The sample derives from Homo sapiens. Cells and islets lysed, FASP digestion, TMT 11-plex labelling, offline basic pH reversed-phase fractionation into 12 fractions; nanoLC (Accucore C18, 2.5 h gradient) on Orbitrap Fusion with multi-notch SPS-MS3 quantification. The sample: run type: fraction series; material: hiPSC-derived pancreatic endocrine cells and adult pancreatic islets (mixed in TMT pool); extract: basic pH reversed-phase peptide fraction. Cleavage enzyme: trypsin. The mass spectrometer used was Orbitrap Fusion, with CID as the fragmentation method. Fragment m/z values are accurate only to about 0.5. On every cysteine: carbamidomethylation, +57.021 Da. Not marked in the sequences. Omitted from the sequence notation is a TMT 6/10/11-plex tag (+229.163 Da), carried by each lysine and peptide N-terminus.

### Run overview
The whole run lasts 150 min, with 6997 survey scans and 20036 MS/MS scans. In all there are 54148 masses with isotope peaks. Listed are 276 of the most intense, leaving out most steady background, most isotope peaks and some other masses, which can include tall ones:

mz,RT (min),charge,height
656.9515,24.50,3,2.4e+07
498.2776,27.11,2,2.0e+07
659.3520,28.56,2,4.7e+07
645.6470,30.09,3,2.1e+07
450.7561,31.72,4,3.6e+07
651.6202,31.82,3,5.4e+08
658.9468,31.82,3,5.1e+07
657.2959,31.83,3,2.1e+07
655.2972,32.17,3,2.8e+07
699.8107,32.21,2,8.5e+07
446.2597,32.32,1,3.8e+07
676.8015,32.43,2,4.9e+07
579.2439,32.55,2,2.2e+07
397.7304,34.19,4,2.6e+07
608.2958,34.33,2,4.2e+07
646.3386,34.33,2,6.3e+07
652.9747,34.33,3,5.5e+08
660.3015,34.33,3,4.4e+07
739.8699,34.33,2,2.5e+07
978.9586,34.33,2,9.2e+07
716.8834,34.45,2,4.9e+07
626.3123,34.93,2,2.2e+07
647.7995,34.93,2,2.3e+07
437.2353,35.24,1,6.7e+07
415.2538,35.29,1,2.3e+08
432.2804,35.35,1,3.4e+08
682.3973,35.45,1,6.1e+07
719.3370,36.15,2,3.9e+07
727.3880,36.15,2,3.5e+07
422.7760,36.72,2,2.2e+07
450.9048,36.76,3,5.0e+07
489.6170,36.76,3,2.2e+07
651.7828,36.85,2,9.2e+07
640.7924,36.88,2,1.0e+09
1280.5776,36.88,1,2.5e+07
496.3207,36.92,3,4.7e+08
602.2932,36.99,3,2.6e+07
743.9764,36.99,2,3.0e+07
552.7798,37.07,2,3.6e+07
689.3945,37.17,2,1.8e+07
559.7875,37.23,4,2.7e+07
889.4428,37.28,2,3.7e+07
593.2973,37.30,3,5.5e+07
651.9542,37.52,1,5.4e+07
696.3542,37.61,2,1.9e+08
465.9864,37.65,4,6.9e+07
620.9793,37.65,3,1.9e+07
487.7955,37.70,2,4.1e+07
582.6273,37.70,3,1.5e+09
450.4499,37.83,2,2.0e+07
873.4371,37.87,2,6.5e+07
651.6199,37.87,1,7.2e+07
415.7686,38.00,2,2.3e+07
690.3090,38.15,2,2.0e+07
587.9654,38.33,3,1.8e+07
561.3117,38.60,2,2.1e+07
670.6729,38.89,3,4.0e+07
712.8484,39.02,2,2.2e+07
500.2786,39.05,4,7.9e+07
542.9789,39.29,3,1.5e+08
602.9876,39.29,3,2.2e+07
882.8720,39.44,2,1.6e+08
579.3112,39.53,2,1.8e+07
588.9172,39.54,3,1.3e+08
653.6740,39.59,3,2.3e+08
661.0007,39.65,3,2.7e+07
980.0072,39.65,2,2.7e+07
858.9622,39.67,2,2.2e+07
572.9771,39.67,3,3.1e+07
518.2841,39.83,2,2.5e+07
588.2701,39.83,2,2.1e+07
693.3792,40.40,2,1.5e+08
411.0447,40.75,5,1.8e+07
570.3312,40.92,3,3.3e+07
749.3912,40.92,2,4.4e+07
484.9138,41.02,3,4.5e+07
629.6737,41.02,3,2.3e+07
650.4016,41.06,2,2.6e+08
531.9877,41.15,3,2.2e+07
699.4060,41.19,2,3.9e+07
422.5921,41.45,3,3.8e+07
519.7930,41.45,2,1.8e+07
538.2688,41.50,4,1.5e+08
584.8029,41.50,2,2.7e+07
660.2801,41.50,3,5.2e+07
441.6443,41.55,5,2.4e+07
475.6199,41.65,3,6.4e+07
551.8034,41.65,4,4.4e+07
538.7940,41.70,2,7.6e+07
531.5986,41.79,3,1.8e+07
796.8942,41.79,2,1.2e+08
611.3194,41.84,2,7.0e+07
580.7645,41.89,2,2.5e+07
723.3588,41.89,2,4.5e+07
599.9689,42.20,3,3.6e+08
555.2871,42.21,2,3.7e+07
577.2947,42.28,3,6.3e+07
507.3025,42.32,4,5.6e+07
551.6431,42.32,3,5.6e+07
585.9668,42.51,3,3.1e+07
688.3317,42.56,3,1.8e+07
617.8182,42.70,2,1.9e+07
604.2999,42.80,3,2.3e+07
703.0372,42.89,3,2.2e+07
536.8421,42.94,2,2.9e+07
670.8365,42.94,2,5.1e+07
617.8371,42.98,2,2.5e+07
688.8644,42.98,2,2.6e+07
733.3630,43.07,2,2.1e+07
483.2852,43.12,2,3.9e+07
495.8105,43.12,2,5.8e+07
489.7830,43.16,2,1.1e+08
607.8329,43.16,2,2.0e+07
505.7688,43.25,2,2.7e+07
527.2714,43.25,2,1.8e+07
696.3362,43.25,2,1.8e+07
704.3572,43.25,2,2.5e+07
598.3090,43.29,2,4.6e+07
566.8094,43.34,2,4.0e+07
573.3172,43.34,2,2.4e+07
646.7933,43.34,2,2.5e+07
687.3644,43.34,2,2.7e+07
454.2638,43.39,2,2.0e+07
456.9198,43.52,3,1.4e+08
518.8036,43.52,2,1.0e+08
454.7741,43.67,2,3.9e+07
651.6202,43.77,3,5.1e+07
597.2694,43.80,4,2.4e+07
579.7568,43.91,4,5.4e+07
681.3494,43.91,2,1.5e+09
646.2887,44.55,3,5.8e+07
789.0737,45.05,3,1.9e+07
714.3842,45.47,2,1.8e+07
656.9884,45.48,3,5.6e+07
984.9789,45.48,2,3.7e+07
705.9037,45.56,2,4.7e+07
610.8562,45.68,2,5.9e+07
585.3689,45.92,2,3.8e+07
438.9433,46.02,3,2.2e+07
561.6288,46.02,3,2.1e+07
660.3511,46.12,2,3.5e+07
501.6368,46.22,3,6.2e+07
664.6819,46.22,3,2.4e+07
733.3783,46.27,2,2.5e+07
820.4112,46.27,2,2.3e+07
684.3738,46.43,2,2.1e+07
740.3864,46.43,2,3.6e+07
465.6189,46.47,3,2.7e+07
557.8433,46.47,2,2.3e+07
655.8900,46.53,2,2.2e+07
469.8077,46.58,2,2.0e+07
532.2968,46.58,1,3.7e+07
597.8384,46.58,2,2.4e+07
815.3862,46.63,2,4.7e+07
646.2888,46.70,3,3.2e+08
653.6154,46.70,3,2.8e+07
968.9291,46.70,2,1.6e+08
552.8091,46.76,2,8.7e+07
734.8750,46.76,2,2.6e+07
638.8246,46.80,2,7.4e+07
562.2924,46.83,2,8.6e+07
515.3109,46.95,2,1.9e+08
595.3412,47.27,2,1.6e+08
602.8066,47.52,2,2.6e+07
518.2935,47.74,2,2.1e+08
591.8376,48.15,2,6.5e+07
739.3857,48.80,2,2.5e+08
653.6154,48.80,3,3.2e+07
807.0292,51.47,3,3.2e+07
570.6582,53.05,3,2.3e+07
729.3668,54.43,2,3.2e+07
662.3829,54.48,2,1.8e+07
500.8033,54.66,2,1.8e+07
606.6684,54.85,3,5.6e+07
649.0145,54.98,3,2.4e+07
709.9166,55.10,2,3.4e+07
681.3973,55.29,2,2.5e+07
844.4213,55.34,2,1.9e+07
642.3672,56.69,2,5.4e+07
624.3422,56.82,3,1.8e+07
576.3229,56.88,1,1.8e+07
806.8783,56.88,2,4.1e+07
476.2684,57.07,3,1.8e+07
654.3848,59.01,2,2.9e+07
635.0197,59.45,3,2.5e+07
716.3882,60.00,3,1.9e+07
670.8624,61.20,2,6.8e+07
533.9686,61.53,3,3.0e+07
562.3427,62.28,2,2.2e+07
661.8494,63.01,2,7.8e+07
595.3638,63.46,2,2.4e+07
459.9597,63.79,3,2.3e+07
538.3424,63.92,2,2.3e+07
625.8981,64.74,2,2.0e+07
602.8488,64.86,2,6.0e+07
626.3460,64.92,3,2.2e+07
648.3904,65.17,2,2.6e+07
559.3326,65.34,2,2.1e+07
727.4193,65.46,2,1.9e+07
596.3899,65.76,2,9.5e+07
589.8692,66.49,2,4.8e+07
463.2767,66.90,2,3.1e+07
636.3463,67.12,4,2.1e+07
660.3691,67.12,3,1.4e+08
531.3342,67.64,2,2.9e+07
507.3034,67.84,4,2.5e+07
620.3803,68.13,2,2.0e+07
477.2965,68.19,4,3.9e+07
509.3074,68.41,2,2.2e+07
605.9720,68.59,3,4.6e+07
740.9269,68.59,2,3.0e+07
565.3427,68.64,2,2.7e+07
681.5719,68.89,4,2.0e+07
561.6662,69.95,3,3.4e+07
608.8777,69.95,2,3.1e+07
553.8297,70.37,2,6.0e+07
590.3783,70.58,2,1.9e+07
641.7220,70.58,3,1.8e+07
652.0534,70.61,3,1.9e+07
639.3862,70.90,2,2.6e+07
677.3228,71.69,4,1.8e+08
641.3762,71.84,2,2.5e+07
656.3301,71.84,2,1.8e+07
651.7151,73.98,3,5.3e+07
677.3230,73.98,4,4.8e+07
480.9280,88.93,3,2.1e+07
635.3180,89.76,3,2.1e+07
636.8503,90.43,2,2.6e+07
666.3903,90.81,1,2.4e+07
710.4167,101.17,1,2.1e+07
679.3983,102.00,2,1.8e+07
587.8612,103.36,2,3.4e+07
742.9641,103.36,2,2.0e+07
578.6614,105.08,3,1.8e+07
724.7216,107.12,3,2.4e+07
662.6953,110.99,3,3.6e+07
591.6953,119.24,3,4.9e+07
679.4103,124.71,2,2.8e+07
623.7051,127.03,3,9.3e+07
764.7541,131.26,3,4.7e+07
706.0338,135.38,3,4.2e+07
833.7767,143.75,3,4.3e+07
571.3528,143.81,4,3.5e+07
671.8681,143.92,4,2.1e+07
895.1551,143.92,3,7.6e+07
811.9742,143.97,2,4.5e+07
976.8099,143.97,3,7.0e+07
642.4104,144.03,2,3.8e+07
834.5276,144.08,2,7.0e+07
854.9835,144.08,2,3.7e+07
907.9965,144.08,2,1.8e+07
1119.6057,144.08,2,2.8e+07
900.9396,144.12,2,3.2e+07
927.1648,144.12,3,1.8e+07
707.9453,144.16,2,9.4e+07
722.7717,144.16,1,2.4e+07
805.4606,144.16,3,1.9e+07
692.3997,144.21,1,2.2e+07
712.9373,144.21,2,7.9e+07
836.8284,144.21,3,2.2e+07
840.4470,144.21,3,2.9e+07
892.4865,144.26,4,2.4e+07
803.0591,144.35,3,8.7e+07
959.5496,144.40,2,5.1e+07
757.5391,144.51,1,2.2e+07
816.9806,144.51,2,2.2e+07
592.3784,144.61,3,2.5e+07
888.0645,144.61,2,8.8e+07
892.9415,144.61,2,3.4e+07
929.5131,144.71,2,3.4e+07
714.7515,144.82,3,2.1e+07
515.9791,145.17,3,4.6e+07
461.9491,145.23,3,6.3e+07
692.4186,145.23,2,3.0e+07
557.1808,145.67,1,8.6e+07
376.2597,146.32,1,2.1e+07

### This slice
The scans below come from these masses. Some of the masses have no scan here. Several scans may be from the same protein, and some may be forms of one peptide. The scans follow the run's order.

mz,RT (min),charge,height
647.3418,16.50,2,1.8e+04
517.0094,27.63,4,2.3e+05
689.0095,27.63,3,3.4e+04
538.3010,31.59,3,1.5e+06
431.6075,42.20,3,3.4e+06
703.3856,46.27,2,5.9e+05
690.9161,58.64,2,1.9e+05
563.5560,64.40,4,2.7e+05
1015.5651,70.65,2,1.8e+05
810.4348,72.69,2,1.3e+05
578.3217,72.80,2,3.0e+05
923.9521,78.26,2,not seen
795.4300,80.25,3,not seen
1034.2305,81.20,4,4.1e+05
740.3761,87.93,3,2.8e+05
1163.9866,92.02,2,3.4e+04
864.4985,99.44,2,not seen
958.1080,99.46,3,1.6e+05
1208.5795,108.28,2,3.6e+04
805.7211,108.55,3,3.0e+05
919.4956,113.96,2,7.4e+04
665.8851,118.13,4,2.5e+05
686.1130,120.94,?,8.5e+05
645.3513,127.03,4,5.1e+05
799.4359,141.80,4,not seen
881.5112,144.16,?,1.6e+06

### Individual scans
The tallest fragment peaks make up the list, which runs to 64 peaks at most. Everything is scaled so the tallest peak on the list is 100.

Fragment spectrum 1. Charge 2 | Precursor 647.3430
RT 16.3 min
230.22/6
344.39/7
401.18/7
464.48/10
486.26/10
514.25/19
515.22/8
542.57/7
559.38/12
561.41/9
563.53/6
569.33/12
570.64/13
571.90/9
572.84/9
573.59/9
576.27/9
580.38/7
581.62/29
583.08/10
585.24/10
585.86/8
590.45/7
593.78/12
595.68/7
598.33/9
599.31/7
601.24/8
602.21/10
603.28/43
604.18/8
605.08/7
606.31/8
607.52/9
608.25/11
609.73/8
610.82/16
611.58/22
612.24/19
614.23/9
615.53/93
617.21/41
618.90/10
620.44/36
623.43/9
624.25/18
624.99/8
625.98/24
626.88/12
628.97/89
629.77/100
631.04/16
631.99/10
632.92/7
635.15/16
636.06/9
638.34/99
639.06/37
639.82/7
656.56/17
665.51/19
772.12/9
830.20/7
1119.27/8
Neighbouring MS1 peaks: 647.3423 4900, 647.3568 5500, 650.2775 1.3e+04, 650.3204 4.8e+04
Rank 1: REEGEAFAR
ID confidence: 0.50
Also possible: something unlisted - 0.50
Protein: Ras-related protein Rab-2B (RAB2B, Q8WUD1), if the peptide is right
Annotated peaks: y4 = 464.48 | y5-NH3 = 576.27 | parent-H2O^2+ = 638.34 | b5 = 830.20

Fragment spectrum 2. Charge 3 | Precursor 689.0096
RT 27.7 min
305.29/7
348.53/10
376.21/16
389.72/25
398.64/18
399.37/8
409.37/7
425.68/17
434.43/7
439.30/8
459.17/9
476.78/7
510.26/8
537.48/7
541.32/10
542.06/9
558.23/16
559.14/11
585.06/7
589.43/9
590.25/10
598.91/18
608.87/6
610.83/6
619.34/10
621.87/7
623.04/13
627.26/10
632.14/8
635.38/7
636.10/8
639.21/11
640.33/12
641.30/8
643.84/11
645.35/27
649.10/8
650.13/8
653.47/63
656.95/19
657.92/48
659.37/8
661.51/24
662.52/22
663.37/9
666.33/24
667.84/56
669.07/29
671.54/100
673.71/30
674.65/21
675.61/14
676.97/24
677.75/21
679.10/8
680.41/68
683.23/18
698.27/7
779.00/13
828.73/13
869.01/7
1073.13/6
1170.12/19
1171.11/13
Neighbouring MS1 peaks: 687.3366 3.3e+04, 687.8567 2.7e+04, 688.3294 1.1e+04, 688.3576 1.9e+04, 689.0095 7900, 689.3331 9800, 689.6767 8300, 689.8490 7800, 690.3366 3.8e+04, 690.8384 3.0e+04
Rank 1: AASVHTVGEDTEETPHR
ID confidence: 0.99
Also possible: none close
Protein: Ribonucleases P/MRP protein subunit POP1 (POP1, Q99575)
Annotated peaks: b5^2+ = 348.53 | b6^2+ = 398.64 | y3 = 409.37 | b3 = 459.17 | b8^2+ = 476.78 | y4 = 510.26 | b9^2+ = 541.32 | b4 = 558.23 | b10^2+ = 598.91 | y11^2+ = 635.38 | y5 = 639.21 | b11-H2O^2+ = 640.33 | y12-H2O^2+ = 676.97 | parent-H2O^3+ = 683.23

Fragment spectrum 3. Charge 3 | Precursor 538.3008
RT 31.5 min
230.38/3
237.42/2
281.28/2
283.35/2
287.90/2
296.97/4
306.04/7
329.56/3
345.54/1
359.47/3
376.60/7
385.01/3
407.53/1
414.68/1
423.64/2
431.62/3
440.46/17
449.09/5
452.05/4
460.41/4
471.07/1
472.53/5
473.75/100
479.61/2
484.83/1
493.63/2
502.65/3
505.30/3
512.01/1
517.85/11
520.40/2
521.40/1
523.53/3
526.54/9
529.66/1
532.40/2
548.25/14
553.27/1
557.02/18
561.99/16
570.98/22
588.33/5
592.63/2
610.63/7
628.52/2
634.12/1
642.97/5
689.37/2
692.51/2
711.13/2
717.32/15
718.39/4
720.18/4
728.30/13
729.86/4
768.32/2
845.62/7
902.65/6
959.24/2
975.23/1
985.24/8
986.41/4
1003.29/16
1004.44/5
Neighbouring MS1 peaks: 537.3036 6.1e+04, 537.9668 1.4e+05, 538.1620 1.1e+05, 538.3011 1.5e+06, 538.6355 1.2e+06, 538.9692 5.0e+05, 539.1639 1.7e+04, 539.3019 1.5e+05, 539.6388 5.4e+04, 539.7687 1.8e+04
Rank 1: VMQEQGTHPK
ID confidence: 0.99
Also possible: none close
Protein: Myosin-9 (MYH9, P35579)
Annotated peaks: y3^2+ = 306.04 | b1 = 329.56 | y5^2+ = 385.01 | y6^2+ = 449.09 | b6^2+ = 452.05 | b2 = 460.41 | y2 = 473.75 | b7^2+ = 502.65 | b8-H2O^2+ = 561.99 | b8^2+ = 570.98 | y9^2+ = 642.97 | b4 = 717.32 | b4 isotope = 718.39 | b5 = 845.62 | b6 = 902.65

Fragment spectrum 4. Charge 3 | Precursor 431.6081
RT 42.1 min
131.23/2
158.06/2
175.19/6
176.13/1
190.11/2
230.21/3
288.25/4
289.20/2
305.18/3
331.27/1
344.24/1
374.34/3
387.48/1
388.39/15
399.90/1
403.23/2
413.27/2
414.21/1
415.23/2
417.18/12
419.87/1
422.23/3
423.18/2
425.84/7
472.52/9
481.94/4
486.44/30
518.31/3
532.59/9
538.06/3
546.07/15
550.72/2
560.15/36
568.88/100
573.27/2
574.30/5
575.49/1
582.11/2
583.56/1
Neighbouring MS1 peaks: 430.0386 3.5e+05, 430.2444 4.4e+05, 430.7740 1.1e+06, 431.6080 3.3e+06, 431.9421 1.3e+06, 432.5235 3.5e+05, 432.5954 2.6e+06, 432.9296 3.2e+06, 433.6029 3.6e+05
Rank 1: TSKPVFR
ID confidence: 0.90
Also possible: none close
Protein: Transmembrane protein 126A (TMEM126A, Q9H061)
Annotated peaks: y1 = 175.19 | y2-NH3 = 305.18 | b3^2+ = 388.39 | y3-H2O = 403.23 | parent-H2O^3+ = 425.84 | y6^2+ = 481.94 | b5^2+ = 486.44 | y4 = 518.31 | b6^2+ = 560.15

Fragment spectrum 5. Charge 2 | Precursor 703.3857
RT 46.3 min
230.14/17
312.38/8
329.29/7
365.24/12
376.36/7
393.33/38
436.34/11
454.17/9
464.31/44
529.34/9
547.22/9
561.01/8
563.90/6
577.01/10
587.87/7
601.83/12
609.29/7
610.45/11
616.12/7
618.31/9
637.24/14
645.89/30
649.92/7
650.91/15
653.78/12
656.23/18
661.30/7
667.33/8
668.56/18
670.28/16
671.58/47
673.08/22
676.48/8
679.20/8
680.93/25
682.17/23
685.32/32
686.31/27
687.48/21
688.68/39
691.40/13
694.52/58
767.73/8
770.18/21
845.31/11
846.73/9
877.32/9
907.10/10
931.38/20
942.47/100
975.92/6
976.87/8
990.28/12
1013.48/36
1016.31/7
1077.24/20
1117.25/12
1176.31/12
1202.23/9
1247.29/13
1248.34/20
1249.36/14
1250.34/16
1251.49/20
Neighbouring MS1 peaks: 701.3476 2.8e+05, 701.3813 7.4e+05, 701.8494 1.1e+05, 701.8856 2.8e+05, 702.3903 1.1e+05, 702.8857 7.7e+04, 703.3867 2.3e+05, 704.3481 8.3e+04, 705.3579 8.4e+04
Rank 1: YAPGATSISPGR
ID confidence: 0.99
Also possible: none close
Protein: Sacsin (SACS, Q9NZJ4)
Annotated peaks: y3 = 329.29 | a1 = 365.24 | b1 = 393.33 | a2 = 436.34 | b2 = 464.31 | y5 = 529.34 | y6 = 616.12 | b4 = 618.31 | a5 = 661.30 | parent-H2O^2+ = 694.52 | y9 = 845.31 | b7 = 877.32 | y10 = 942.47 | y11 = 1013.48

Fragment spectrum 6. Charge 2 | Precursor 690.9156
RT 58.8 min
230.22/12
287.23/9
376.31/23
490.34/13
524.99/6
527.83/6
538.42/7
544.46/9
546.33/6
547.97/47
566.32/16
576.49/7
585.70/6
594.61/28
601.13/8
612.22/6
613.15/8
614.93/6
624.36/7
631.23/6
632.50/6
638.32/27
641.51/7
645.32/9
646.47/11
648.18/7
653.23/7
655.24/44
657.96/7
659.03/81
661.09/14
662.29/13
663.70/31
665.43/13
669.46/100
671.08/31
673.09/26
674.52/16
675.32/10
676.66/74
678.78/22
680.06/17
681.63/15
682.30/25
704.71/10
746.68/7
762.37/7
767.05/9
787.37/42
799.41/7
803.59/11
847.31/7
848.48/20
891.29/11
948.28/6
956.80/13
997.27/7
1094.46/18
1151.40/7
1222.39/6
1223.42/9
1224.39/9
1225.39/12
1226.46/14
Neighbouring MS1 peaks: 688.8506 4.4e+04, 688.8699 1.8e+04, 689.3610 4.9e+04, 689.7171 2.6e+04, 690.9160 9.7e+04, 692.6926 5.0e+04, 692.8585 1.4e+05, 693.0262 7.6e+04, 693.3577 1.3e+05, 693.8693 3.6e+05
Rank 1: GPPLPAENK
ID confidence: 0.99
Also possible: none close
Protein: Centrosomal protein of 41 kDa (CEP41, Q9BYV8)
Annotated peaks: b1 = 287.23 | y1 = 376.31 | y2 = 490.34 | y8^2+ = 547.97 | b4-H2O = 576.49 | b4 = 594.61 | b6 = 762.37 | y5 = 787.37 | b7 = 891.29 | y8 = 1094.46

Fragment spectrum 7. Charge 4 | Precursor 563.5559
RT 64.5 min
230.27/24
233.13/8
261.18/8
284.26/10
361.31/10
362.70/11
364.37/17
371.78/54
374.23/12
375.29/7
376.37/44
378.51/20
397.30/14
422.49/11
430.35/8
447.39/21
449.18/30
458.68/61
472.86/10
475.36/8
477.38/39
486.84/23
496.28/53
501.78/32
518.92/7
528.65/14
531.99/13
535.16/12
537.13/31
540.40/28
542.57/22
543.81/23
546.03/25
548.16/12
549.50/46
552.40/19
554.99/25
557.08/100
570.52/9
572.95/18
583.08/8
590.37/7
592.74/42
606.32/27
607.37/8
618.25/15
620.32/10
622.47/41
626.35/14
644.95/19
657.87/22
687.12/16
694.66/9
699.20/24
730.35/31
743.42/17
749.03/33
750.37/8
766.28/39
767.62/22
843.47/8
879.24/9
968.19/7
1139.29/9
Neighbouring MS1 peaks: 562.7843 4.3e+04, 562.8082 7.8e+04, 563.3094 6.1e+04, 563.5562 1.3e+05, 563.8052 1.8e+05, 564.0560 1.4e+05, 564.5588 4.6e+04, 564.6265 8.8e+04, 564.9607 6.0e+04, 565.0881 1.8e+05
Rank 1: MPCHKPYLCETK
ID confidence: 0.99
Also possible: none close
Protein: NF-X1-type zinc finger protein NFXL1 (NFXL1, Q6ZNB6)
Annotated peaks: b1 = 361.31 | y1 = 376.37 | b4^2+ = 378.51 | a2 = 430.35 | b7^3+ = 458.68 | y2 = 477.38 | b8^3+ = 496.28 | b9^3+ = 549.50 | b5^2+ = 557.08 | y7^2+ = 570.52 | a3 = 590.37 | y3 = 606.32 | y3 isotope = 607.37 | b3 = 618.25 | b11^3+ = 626.35 | b7^2+ = 687.12 | b8^2+ = 743.42 | y8^2+ = 749.03 | y4 = 766.28 | b10-H2O^2+ or y5 = 879.24

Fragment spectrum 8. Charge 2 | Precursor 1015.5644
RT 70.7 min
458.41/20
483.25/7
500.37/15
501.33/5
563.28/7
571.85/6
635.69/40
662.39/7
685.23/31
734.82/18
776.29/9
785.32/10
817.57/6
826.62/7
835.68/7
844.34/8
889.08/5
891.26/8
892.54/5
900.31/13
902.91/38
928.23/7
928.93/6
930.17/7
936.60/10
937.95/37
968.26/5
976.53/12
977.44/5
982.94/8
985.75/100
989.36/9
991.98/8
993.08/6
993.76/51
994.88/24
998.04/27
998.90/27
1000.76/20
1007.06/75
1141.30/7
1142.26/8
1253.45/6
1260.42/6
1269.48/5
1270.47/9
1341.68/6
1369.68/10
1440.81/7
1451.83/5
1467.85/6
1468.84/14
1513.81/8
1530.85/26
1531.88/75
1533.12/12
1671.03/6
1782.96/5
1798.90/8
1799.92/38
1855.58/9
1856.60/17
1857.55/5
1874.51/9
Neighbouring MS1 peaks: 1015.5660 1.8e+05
Rank 1: NRPSSGSLIQVVTTEGR
ID confidence: 0.99
Also possible: none close
Protein: Dihydropteridine reductase (QDPR, P09417)
Annotated peaks: b2-NH3 = 483.25 | b2 = 500.37 | b2 isotope = 501.33 | y5 = 563.28 | b10^2+ = 635.69 | y6 = 662.39 | b11^2+ = 685.23 | b12^2+ = 734.82 | b13^2+ = 785.32 | b15^2+ = 900.31 | b12 = 1467.85 | y15-NH3 = 1513.81 | y15 = 1530.85 | b15 = 1798.90

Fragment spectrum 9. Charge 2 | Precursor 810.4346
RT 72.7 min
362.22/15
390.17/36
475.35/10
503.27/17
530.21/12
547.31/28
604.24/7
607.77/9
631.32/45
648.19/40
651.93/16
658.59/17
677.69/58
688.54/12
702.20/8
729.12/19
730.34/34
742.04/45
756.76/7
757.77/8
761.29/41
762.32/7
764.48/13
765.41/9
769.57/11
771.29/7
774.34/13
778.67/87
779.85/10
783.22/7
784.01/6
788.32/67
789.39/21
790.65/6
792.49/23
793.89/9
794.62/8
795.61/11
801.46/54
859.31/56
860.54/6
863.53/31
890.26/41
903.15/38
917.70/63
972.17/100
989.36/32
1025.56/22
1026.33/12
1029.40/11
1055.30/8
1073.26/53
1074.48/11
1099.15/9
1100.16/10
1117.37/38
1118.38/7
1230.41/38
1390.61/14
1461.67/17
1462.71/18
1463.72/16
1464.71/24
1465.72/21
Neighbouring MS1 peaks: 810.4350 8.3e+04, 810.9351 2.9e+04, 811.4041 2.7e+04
Rank 1: CIQVEITPTSSR
ID confidence: 0.99
Also possible: none close
Protein: Hyccin (HYCC1, Q9BYI3)
Annotated peaks: a1 = 362.22 | b1 = 390.17 | a2 = 475.35 | b2 = 503.27 | y5-NH3 = 530.21 | y5 = 547.31 | b3 = 631.32 | y6 = 648.19 | a4 = 702.20 | b4 = 730.34 | y7 = 761.29 | y7 isotope = 762.32 | parent-H2O^2+ = 801.46 | b5 = 859.31 | y8 = 890.26 | y9 = 989.36 | b7-H2O = 1055.30 | b7 = 1073.26 | y10 = 1117.37 | y10 isotope = 1118.38 | y11 = 1230.41

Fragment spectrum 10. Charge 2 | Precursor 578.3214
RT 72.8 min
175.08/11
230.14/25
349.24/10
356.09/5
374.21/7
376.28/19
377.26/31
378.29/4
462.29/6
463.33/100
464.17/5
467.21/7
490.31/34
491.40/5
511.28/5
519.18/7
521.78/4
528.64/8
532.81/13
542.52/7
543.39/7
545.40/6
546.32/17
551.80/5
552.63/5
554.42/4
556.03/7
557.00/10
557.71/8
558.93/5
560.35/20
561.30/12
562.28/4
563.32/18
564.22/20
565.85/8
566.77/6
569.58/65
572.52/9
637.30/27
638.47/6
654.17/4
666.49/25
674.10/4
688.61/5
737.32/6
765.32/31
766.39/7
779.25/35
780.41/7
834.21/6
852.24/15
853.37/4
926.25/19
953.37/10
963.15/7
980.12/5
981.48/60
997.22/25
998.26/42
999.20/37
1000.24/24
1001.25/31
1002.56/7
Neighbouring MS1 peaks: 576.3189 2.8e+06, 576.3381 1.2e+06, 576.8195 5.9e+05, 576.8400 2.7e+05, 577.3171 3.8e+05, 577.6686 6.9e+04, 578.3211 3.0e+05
Rank 1: FIFQSER
ID confidence: 0.99
Also possible: none close
Protein: Integrator complex subunit 5 (INTS5, Q6P9B9)
Annotated peaks: y1 = 175.08 | a1 = 349.24 | y3-NH3 = 374.21 | b1 = 377.26 | b1 isotope = 378.29 | a2 = 462.29 | b2 = 490.31 | b2 isotope = 491.40 | y4 = 519.18 | parent-H2O^2+ = 569.58 | b3 = 637.30 | b3 isotope = 638.47 | y5 = 666.49 | b4 = 765.32 | b4 isotope = 766.39 | y6 = 779.25 | y6 isotope = 780.41 | b5 = 852.24 | b5 isotope = 853.37 | b6 = 981.48

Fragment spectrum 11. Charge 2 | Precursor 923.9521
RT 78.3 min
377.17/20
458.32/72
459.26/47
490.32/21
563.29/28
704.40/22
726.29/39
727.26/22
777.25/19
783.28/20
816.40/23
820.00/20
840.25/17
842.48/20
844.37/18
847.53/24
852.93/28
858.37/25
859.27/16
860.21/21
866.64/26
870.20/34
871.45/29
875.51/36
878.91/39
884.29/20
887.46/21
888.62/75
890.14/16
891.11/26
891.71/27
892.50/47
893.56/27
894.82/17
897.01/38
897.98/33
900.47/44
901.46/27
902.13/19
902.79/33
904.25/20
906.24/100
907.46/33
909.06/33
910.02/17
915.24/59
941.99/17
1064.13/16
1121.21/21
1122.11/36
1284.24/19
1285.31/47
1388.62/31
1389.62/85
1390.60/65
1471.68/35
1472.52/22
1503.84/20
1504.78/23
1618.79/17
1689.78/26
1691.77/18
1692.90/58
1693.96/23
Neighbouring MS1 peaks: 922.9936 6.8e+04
Rank 1: FWYGGCGGNENK
ID confidence: 0.90
Also possible: none close
Protein: Collagen alpha-3(VI) chain (COL6A3, P12111)
Annotated peaks: b1 = 377.17 | y2 = 490.32 | b2 = 563.29 | b3 = 726.29 | b3 isotope = 727.26 | b4 = 783.28 | b5 = 840.25 | y6 = 847.53 | parent-H2O^2+ = 915.24 | b11 = 1471.68 | b11 isotope = 1472.52

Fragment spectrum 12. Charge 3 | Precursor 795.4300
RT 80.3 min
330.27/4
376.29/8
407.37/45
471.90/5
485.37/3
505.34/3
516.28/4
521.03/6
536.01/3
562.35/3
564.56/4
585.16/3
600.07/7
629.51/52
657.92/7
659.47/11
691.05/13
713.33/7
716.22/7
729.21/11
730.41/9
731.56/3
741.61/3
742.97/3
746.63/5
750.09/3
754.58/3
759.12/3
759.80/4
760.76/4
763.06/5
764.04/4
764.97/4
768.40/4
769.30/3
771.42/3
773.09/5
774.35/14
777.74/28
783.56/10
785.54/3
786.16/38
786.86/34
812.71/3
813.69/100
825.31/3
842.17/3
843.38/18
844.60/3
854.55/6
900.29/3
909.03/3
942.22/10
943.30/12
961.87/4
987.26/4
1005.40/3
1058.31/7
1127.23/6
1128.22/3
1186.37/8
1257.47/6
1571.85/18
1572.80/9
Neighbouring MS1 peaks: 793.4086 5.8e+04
Rank 1: TNAITLGSAQAGQEPGPGEK
ID confidence: 0.99
Also possible: none close
Protein: Ras-related protein Rab-25 (RAB25, P57735)
Annotated peaks: y4^2+ = 330.27 | y1 = 376.29 | y6^2+ = 407.37 | y7^2+ = 471.90 | y2 = 505.34 | b3 = 516.28 | y3 = 562.35 | b11^2+ or b4 = 629.51 | b12^2+ = 657.92 | y4 = 659.47 | y5 = 716.22 | y13^2+ = 742.97 | y14^2+ = 771.42 | b14-H2O^2+ or b14-NH3^2+ = 777.74 | b14^2+ = 786.16 | y6 = 813.69 | b6 = 843.38 | b7 = 900.29 | y7 = 942.22 | b11 = 1257.47 | b14 = 1571.85 | b14 isotope = 1572.80

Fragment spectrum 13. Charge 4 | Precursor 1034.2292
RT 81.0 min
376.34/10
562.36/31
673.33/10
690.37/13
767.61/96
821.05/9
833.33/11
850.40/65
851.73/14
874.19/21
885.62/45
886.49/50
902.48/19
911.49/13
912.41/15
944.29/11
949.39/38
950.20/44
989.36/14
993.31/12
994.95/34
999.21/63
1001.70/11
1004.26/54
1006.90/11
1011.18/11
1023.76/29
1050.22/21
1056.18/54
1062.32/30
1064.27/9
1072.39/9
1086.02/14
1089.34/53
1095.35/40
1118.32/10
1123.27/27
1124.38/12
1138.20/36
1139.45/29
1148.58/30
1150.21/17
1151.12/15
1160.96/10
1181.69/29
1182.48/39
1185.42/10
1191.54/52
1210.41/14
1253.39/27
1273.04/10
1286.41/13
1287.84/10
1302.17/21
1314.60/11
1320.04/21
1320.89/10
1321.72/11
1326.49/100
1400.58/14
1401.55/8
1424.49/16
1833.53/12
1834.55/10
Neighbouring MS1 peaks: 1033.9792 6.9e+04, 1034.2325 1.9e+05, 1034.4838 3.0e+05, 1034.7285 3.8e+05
Rank 1: SLCACSDDCKDKGDCCINYSSVCQGEK at M+1
ID confidence: 0.40
Also possible: SLCACSDDCKDKGDCCIN[Deamidated]YSSVCQGEK - 0.30; something unlisted - 0.30
The extra dalton could be deamidation or an isotope peak.
Protein: Ectonucleotide pyrophosphatase/phosphodiesterase family member 1 (ENPP1, P22413), if the peptide is right
Annotated peaks, taking the likeliest candidate: y1 = 376.34 | y3 or a3 = 562.36 | y4-NH3 = 673.33 | y4 = 690.37 | b14^3+ = 767.61 | y5-NH3 = 833.33 | y5 = 850.40 | b16^3+ = 874.19 | y6 = 949.39 | y19^3+ = 999.21 | b19^3+ = 1004.26 | b21^3+ = 1062.32 | b22^3+ = 1095.35 | y8 = 1123.27 | y8 isotope = 1124.38 | b8 = 1138.20 | b23^3+ = 1148.58 | y16^2+ = 1182.48 | b24^3+ = 1191.54 | b25^3+ = 1210.41 | b26^3+ = 1253.39 | y26^3+ = 1273.04 | y9 = 1286.41 | y10 = 1400.58 | y10 isotope = 1401.55 | b18^2+ = 1424.49 | y13 = 1833.53 | y13 isotope = 1834.55

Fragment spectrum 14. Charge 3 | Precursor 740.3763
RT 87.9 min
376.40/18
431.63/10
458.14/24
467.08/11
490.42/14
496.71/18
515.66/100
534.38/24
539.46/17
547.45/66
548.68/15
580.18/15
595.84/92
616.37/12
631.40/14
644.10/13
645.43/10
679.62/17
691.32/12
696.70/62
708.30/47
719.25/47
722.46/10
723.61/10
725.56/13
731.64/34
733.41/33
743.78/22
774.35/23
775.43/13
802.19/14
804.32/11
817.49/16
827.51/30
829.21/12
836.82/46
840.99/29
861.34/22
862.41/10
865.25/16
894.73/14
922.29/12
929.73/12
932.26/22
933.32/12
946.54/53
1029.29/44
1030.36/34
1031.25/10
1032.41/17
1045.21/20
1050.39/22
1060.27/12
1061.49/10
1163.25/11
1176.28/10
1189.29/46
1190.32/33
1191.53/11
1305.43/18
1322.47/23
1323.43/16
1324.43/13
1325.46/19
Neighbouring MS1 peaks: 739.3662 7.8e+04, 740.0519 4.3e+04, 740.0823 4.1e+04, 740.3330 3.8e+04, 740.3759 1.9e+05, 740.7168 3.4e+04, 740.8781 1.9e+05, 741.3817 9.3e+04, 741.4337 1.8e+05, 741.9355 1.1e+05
Rank 1: AACLESAQ[Deamidated]EPAGAWGNK
ID confidence: 0.35
Also possible: something unlisted - 0.65
Protein: Vigilin (HDLBP, Q00341), if the peptide is right
Annotated peaks: y8^2+ = 515.66 | y3 = 547.45 | y9^2+ = 580.18 | b9^2+ = 595.84 | b10^2+ or y10^2+ = 644.10 | b4 = 645.43 | b11^2+ or y11^2+ = 679.62 | b12^2+ = 708.30 | y4 = 733.41 | b13^2+ = 743.78 | b5 = 774.35 | b5 isotope = 775.43 | y5 = 804.32 | b14^2+ = 836.82 | y6 or b6 = 861.34 | b15^2+ = 865.25 | b16^2+ = 922.29 | b7 or y7 = 932.26 | y8 = 1029.29 | y8 isotope = 1030.36

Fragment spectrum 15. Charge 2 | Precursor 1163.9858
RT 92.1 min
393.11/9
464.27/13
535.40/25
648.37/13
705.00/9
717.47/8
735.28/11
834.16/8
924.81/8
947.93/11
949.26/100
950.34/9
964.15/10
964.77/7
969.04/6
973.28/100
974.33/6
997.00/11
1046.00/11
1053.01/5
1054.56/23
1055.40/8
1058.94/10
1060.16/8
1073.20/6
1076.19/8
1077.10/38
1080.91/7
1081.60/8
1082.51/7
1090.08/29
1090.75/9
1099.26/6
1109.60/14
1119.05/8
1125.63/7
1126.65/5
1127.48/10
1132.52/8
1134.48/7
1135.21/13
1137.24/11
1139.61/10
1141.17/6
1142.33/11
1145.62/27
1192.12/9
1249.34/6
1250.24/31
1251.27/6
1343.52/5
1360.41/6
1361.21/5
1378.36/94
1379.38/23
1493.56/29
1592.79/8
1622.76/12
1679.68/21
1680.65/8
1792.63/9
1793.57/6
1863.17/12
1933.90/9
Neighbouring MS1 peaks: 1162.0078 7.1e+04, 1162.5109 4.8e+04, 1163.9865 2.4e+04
Rank 1: YAALSVDGEDENEGEDYAE, carrying a sodium ion in place of a proton (+21.982 Da) at an undetermined site
ID confidence: 0.90
Also possible: none close
Protein: Eukaryotic translation initiation factor 4B (EIF4B, P23588)
Annotated peaks: b1 = 393.11 | b2 = 464.27 | b3 = 535.40 | b4 = 648.37 | y6 = 705.00 | b5-H2O = 717.47 | b5 = 735.28 | y7 = 834.16 | b7 = 949.26 | b7 isotope = 950.34 | y9 = 1077.10 | y10 = 1192.12 | b10 = 1250.24 | b10 isotope = 1251.27 | y12-H2O = 1360.41 | y12 = 1378.36 | y12 isotope = 1379.38 | b12 or y13 = 1493.56 | b13 = 1622.76 | b14 = 1679.68 | b14 isotope = 1680.65 | y16 = 1792.63 | y16 isotope = 1793.57

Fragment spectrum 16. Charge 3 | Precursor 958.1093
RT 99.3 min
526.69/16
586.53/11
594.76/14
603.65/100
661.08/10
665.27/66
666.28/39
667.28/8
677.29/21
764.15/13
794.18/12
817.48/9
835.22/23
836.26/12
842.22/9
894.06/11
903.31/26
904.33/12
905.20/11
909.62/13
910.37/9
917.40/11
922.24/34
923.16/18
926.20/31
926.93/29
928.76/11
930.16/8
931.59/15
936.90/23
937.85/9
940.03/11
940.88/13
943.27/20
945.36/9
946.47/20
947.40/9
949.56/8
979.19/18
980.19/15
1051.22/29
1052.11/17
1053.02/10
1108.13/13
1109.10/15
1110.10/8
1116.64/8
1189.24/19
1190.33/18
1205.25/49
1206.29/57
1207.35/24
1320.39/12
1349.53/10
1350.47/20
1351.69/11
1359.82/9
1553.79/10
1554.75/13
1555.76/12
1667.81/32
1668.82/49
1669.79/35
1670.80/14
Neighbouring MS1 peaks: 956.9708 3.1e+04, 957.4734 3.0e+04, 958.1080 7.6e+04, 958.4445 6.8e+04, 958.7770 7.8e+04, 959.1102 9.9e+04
Rank 1: GNFESASGPLCGFNPGPCEPGAQHR
ID confidence: 0.99
Also possible: none close
Protein: Espin-like protein (ESPNL, Q6ZVH7)
Annotated peaks: y11^2+ = 603.65 | y6 = 665.27 | b4 = 677.29 | b5 = 764.15 | y7 = 794.18 | b6 = 835.22 | b6 isotope = 836.26 | y15^2+ = 842.22 | b7 = 922.24 | b7 isotope = 923.16 | b8 = 979.19 | y9 = 1051.22 | y9 isotope = 1052.11 | y10 = 1108.13 | b10 = 1189.24 | b10 isotope = 1190.33 | y11 = 1205.25 | b11 or b24^2+ = 1349.53 | b14 = 1667.81

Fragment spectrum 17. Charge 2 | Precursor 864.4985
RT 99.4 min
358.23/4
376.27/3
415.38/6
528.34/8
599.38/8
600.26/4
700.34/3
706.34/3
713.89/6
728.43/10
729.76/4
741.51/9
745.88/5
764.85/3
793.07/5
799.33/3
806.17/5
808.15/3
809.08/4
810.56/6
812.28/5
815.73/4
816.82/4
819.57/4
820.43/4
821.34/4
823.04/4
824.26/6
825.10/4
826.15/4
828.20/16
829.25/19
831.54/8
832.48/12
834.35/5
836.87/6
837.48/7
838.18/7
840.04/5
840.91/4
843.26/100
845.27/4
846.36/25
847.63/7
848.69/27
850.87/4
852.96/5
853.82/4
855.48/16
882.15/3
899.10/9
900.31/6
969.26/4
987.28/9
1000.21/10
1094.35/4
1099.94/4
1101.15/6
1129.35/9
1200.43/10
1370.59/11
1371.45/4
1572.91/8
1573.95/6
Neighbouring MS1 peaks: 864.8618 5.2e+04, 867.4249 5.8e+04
Rank 1: QGLAETASPVAVSLR
ID confidence: 0.99
Also possible: none close
Protein: Pericentriolar material 1 protein (PCM1, Q15154)
Annotated peaks: b4 = 599.38 | b4 isotope = 600.26 | a5 = 700.34 | b5 = 728.43 | y7 = 741.51 | b6-NH3 = 812.28 | y8 = 828.20 | b6 = 829.25 | parent-H2O^2+ = 855.48 | y9 = 899.10 | b8-H2O = 969.26 | b8 = 987.28 | y10 = 1000.21 | y11 = 1129.35 | y12 = 1200.43 | y14 = 1370.59 | y14 isotope = 1371.45

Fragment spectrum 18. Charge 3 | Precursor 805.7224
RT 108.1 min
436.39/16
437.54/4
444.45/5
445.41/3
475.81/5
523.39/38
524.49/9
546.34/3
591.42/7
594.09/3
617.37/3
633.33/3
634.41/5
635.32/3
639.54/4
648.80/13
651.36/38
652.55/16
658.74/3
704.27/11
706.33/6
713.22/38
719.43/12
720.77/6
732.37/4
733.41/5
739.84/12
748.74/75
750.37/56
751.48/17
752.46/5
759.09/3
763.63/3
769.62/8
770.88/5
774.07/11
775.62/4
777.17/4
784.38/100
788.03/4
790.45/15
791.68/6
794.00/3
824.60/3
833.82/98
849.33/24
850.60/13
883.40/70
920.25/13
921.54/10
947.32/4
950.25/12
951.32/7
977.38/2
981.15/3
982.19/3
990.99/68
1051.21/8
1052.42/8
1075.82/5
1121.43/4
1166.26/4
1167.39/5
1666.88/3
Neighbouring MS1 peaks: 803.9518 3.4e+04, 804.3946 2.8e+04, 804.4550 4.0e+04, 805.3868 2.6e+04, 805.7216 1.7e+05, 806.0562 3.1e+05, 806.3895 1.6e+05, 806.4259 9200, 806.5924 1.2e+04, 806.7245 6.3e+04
Rank 1: TLFQACTDEEAAVVQSCTR
ID confidence: 0.99
Also possible: none close
Protein: Dynein axonemal assembly factor 5 (DNAAF5, Q86Y56)
Annotated peaks: y3 = 436.39 | y3 isotope = 437.54 | b2 = 444.45 | y4 = 523.39 | y4 isotope = 524.49 | b3 = 591.42 | y5-H2O = 633.33 | b9^2+ = 648.80 | y5 = 651.36 | y5 isotope = 652.55 | b10-H2O^2+ or b10-NH3^2+ = 704.27 | b10^2+ = 713.22 | b4 = 719.43 | y6-H2O = 732.37 | b11-H2O^2+ or b11-NH3^2+ = 739.84 | b11^2+ = 748.74 | y6 = 750.37 | y6 isotope = 751.48 | b5 = 790.45 | b13^2+ = 833.82 | y7 = 849.33 | b14^2+ = 883.40 | y8 = 920.25 | b6 = 950.25 | b6 isotope = 951.32

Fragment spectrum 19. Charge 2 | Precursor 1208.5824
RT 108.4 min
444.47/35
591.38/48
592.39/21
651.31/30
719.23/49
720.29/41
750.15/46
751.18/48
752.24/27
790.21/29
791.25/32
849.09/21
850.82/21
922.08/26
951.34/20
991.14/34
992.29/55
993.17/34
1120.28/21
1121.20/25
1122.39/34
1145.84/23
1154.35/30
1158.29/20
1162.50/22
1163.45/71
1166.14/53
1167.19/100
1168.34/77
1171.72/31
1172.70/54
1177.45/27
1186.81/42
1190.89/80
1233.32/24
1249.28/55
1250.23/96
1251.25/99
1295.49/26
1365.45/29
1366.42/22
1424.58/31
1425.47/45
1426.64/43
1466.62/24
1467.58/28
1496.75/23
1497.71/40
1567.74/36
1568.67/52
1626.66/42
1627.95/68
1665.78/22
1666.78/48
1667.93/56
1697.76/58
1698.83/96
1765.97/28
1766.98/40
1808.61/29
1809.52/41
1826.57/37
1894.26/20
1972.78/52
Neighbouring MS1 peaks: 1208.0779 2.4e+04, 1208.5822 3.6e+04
Relative to scan 18, this peptide measures about 1.00 Da heavier. Recurring here: that scan's b3, b4 and b5.
Rank 1: TLFQACTDEEAAVVQ[Deamidated]SCTR
ID confidence: 0.55
Also possible: TLFQ[Deamidated]ACTDEEAAVVQSCTR - 0.25; TLFQACTDEEAAVVQSCTR at M+1 - 0.05
The extra dalton could be deamidation or an isotope peak.
Protein: Dynein axonemal assembly factor 5 (DNAAF5, Q86Y56)
Annotated peaks, taking the likeliest candidate: b3 = 591.38 | b3 isotope = 592.39 | b4 = 719.23 | y6 = 751.18 | y6 isotope = 752.24 | b5 = 790.21 | y15^2+ = 849.09 | y9 = 992.29 | y9 isotope = 993.17 | y10 = 1121.20 | y11-NH3 = 1233.32 | y11 = 1250.23 | b9 = 1295.49 | y12 = 1365.45 | y12 isotope = 1366.42 | b10 = 1424.58 | y13 = 1466.62 | a11 = 1467.58 | y14 = 1626.66 | b13 = 1665.78 | y15 = 1697.76 | y16-NH3 = 1808.61 | y17 = 1972.78

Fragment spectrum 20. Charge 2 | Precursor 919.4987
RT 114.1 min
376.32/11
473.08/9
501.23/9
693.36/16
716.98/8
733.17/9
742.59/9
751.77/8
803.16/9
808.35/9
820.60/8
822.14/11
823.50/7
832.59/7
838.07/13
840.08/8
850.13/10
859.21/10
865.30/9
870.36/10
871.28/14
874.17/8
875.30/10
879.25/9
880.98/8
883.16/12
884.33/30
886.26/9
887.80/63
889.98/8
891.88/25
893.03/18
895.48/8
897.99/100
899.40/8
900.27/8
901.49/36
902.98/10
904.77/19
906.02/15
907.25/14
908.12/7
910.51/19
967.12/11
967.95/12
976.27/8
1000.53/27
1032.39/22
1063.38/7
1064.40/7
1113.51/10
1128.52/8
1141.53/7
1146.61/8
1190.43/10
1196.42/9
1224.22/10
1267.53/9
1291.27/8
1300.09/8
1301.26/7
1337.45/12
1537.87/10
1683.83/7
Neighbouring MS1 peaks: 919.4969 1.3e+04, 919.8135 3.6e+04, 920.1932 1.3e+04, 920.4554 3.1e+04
Rank 1: ASILQEELTTYQGR
ID confidence: 0.99
Also possible: none close
Protein: Centrosomal protein of 112 kDa (CEP112, Q8N8E3)
Annotated peaks: a3 = 473.08 | b3 = 501.23 | y7 = 838.07 | b6 = 871.28 | parent-H2O^2+ = 910.51 | y8 = 967.12 | b7 = 1000.53 | b8 = 1113.51 | b9-H2O = 1196.42 | y10 = 1224.22 | y11 = 1337.45 | y13 = 1537.87

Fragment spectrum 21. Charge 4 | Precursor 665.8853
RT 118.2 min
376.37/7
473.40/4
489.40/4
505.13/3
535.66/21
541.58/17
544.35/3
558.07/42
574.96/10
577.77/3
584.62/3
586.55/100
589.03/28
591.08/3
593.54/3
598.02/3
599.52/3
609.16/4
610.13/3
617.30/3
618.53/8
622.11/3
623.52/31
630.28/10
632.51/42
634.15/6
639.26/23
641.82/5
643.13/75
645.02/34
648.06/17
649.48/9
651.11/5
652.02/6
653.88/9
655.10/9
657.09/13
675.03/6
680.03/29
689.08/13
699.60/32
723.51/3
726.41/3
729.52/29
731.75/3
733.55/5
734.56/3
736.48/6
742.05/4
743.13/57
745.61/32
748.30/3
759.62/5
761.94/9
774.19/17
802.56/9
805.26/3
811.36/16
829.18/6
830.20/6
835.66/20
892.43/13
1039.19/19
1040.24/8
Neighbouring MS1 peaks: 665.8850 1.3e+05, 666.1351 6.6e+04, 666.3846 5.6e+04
Rank 1: QQQDYFHSILGPGNIKK
ID confidence: 0.99
Also possible: none close
Protein: Ubiquitin carboxyl-terminal hydrolase 8 (USP8, P40818)
Annotated peaks: y1 = 376.37 | y11^3+ = 541.58 | y6^2+ = 558.07 | y7^2+ or a3 = 586.55 | b7^2+ = 589.03 | b8-H2O^2+ = 623.52 | b8^2+ = 632.51 | y8^2+ = 643.13 | y13^3+ = 645.02 | b9-H2O^2+ = 680.03 | b9^2+ = 689.08 | y9^2+ = 699.60 | b4 = 729.52 | y2 = 733.55 | y2 isotope = 734.56 | y10^2+ = 743.13 | b10^2+ = 745.61 | b11^2+ = 774.19 | y11-H2O^2+ = 802.56 | y11^2+ = 811.36 | b5 = 892.43

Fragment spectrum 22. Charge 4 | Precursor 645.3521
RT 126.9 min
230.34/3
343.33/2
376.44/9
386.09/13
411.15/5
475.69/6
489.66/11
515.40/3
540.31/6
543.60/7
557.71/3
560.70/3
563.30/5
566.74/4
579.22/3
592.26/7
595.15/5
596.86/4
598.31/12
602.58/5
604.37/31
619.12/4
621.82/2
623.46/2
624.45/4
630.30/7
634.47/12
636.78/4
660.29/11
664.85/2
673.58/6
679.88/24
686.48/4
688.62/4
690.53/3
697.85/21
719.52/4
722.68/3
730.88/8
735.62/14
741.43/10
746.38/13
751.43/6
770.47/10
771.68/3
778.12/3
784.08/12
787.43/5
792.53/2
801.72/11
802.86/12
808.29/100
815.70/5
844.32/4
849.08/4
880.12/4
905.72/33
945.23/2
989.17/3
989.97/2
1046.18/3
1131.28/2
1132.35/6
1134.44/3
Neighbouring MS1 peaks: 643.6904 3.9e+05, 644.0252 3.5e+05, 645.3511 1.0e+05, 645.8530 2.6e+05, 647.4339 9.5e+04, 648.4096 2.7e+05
Rank 1: IAEFTTNLTEEEEKSK with a sodium ion in place of a proton (+21.982 Da) (unlocalised)
ID confidence: 0.90
Also possible: none close
Protein: Myosin-9 (MYH9, P35579)
Annotated peaks: b1 = 343.33 | y1 = 376.44 | a3 = 515.40 | y6^2+ = 604.37 | y7^2+ = 679.88 | b10^2+ = 686.48 | b4 = 690.53 | y8^2+ = 730.88 | y15^3+ = 746.38 | y12^2+ = 945.23

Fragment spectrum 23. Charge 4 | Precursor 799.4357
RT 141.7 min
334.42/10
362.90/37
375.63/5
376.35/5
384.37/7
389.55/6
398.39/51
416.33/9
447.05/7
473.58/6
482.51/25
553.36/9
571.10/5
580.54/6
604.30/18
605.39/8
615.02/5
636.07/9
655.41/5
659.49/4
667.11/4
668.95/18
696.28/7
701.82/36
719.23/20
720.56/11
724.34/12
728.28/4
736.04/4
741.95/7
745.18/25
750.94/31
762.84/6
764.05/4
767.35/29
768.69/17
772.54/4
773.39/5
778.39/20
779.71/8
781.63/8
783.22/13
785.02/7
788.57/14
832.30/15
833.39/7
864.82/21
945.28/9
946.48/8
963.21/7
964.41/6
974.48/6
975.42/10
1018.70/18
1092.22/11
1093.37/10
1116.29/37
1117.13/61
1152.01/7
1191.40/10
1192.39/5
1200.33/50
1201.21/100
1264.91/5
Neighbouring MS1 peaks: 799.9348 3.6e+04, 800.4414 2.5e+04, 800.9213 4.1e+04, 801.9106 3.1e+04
Rank 1: SVHNGAPAPVSGEKDVVFLLDGSEGVR
ID confidence: 0.99
Also possible: none close
Protein: Collagen alpha-3(VI) chain (COL6A3, P12111)
Annotated peaks: b4^2+ = 334.42 | b5^2+ = 362.90 | b6^2+ = 398.39 | b8^2+ = 482.51 | b3 = 553.36 | y6 = 604.30 | y6 isotope = 605.39 | b16^3+ = 668.95 | b17^3+ = 701.82 | y7 = 719.23 | b5 = 724.34 | b18^3+ = 750.94 | a6 = 767.35 | y20^3+ = 768.69 | b6-NH3 = 778.39 | b19^3+ = 788.57 | y8 = 832.30 | y8 isotope = 833.39 | y9 = 945.28 | y16^2+ = 975.42 | y17^2+ = 1018.70 | y19^2+ = 1116.29 | y20^2+ = 1152.01 | y21^2+ = 1200.33

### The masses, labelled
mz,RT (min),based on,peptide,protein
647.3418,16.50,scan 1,REEGEAFAR (uncertain),"RAB2B, if the peptide is right"
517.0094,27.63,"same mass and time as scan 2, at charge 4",AASVHTVGEDTEETPHR,POP1
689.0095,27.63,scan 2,AASVHTVGEDTEETPHR,POP1
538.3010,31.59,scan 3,VMQEQGTHPK,MYH9
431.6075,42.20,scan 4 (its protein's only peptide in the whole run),TSKPVFR,TMEM126A (rests on one peptide)
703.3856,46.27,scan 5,YAPGATSISPGR,SACS
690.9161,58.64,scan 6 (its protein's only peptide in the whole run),GPPLPAENK,CEP41 (rests on one peptide)
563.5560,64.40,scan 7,MPCHKPYLCETK,NFXL1
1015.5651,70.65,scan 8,NRPSSGSLIQVVTTEGR,QDPR
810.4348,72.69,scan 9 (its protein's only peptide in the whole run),CIQVEITPTSSR,HYCC1 (rests on one peptide)
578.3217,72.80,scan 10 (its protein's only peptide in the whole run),FIFQSER,INTS5 (rests on one peptide)
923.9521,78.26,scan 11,FWYGGCGGNENK,COL6A3
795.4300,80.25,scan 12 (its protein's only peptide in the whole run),TNAITLGSAQAGQEPGPGEK,RAB25 (rests on one peptide)
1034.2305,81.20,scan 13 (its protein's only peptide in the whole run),SLCACSDDCKDKGDCCINYSSVCQGEK at M+1 (only a guess),"ENPP1, if the peptide is right (rests on one peptide)"
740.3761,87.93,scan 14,AACLESAQ[Deamidated]EPAGAWGNK (only a guess),"HDLBP, if the peptide is right"
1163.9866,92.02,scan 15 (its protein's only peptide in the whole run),"YAALSVDGEDENEGEDYAE and a sodium ion in place of a proton (+21.982 Da), position not fixed by the fragments",EIF4B (rests on one peptide)
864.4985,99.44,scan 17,QGLAETASPVAVSLR,PCM1
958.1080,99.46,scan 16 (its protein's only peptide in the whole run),GNFESASGPLCGFNPGPCEPGAQHR,ESPNL (rests on one peptide)
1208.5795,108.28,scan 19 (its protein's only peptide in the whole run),TLFQACTDEEAAVVQ[Deamidated]SCTR (uncertain),DNAAF5 (rests on one peptide)
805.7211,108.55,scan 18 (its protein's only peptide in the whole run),TLFQACTDEEAAVVQSCTR,DNAAF5 (rests on one peptide)
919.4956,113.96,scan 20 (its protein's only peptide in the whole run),ASILQEELTTYQGR,CEP112 (rests on one peptide)
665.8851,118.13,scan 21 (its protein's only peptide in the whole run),QQQDYFHSILGPGNIKK,USP8 (rests on one peptide)
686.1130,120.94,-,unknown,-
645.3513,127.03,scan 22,"IAEFTTNLTEEEEKSK, carrying a sodium ion in place of a proton (+21.982 Da) at an undetermined site",MYH9
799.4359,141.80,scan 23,SVHNGAPAPVSGEKDVVFLLDGSEGVR,COL6A3
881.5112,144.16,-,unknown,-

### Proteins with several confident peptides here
- Scans 3 and 22: 2 peptides of Myosin-9 (MYH9, P35579). These scans cover residues 546-555 and 1001-1016 of its 1960 residues.
- Scans 11 and 23: 2 peptides of Collagen alpha-3(VI) chain (COL6A3, P12111). These scans cover residues 1015-1041 and 3140-3151 of its 3177 residues.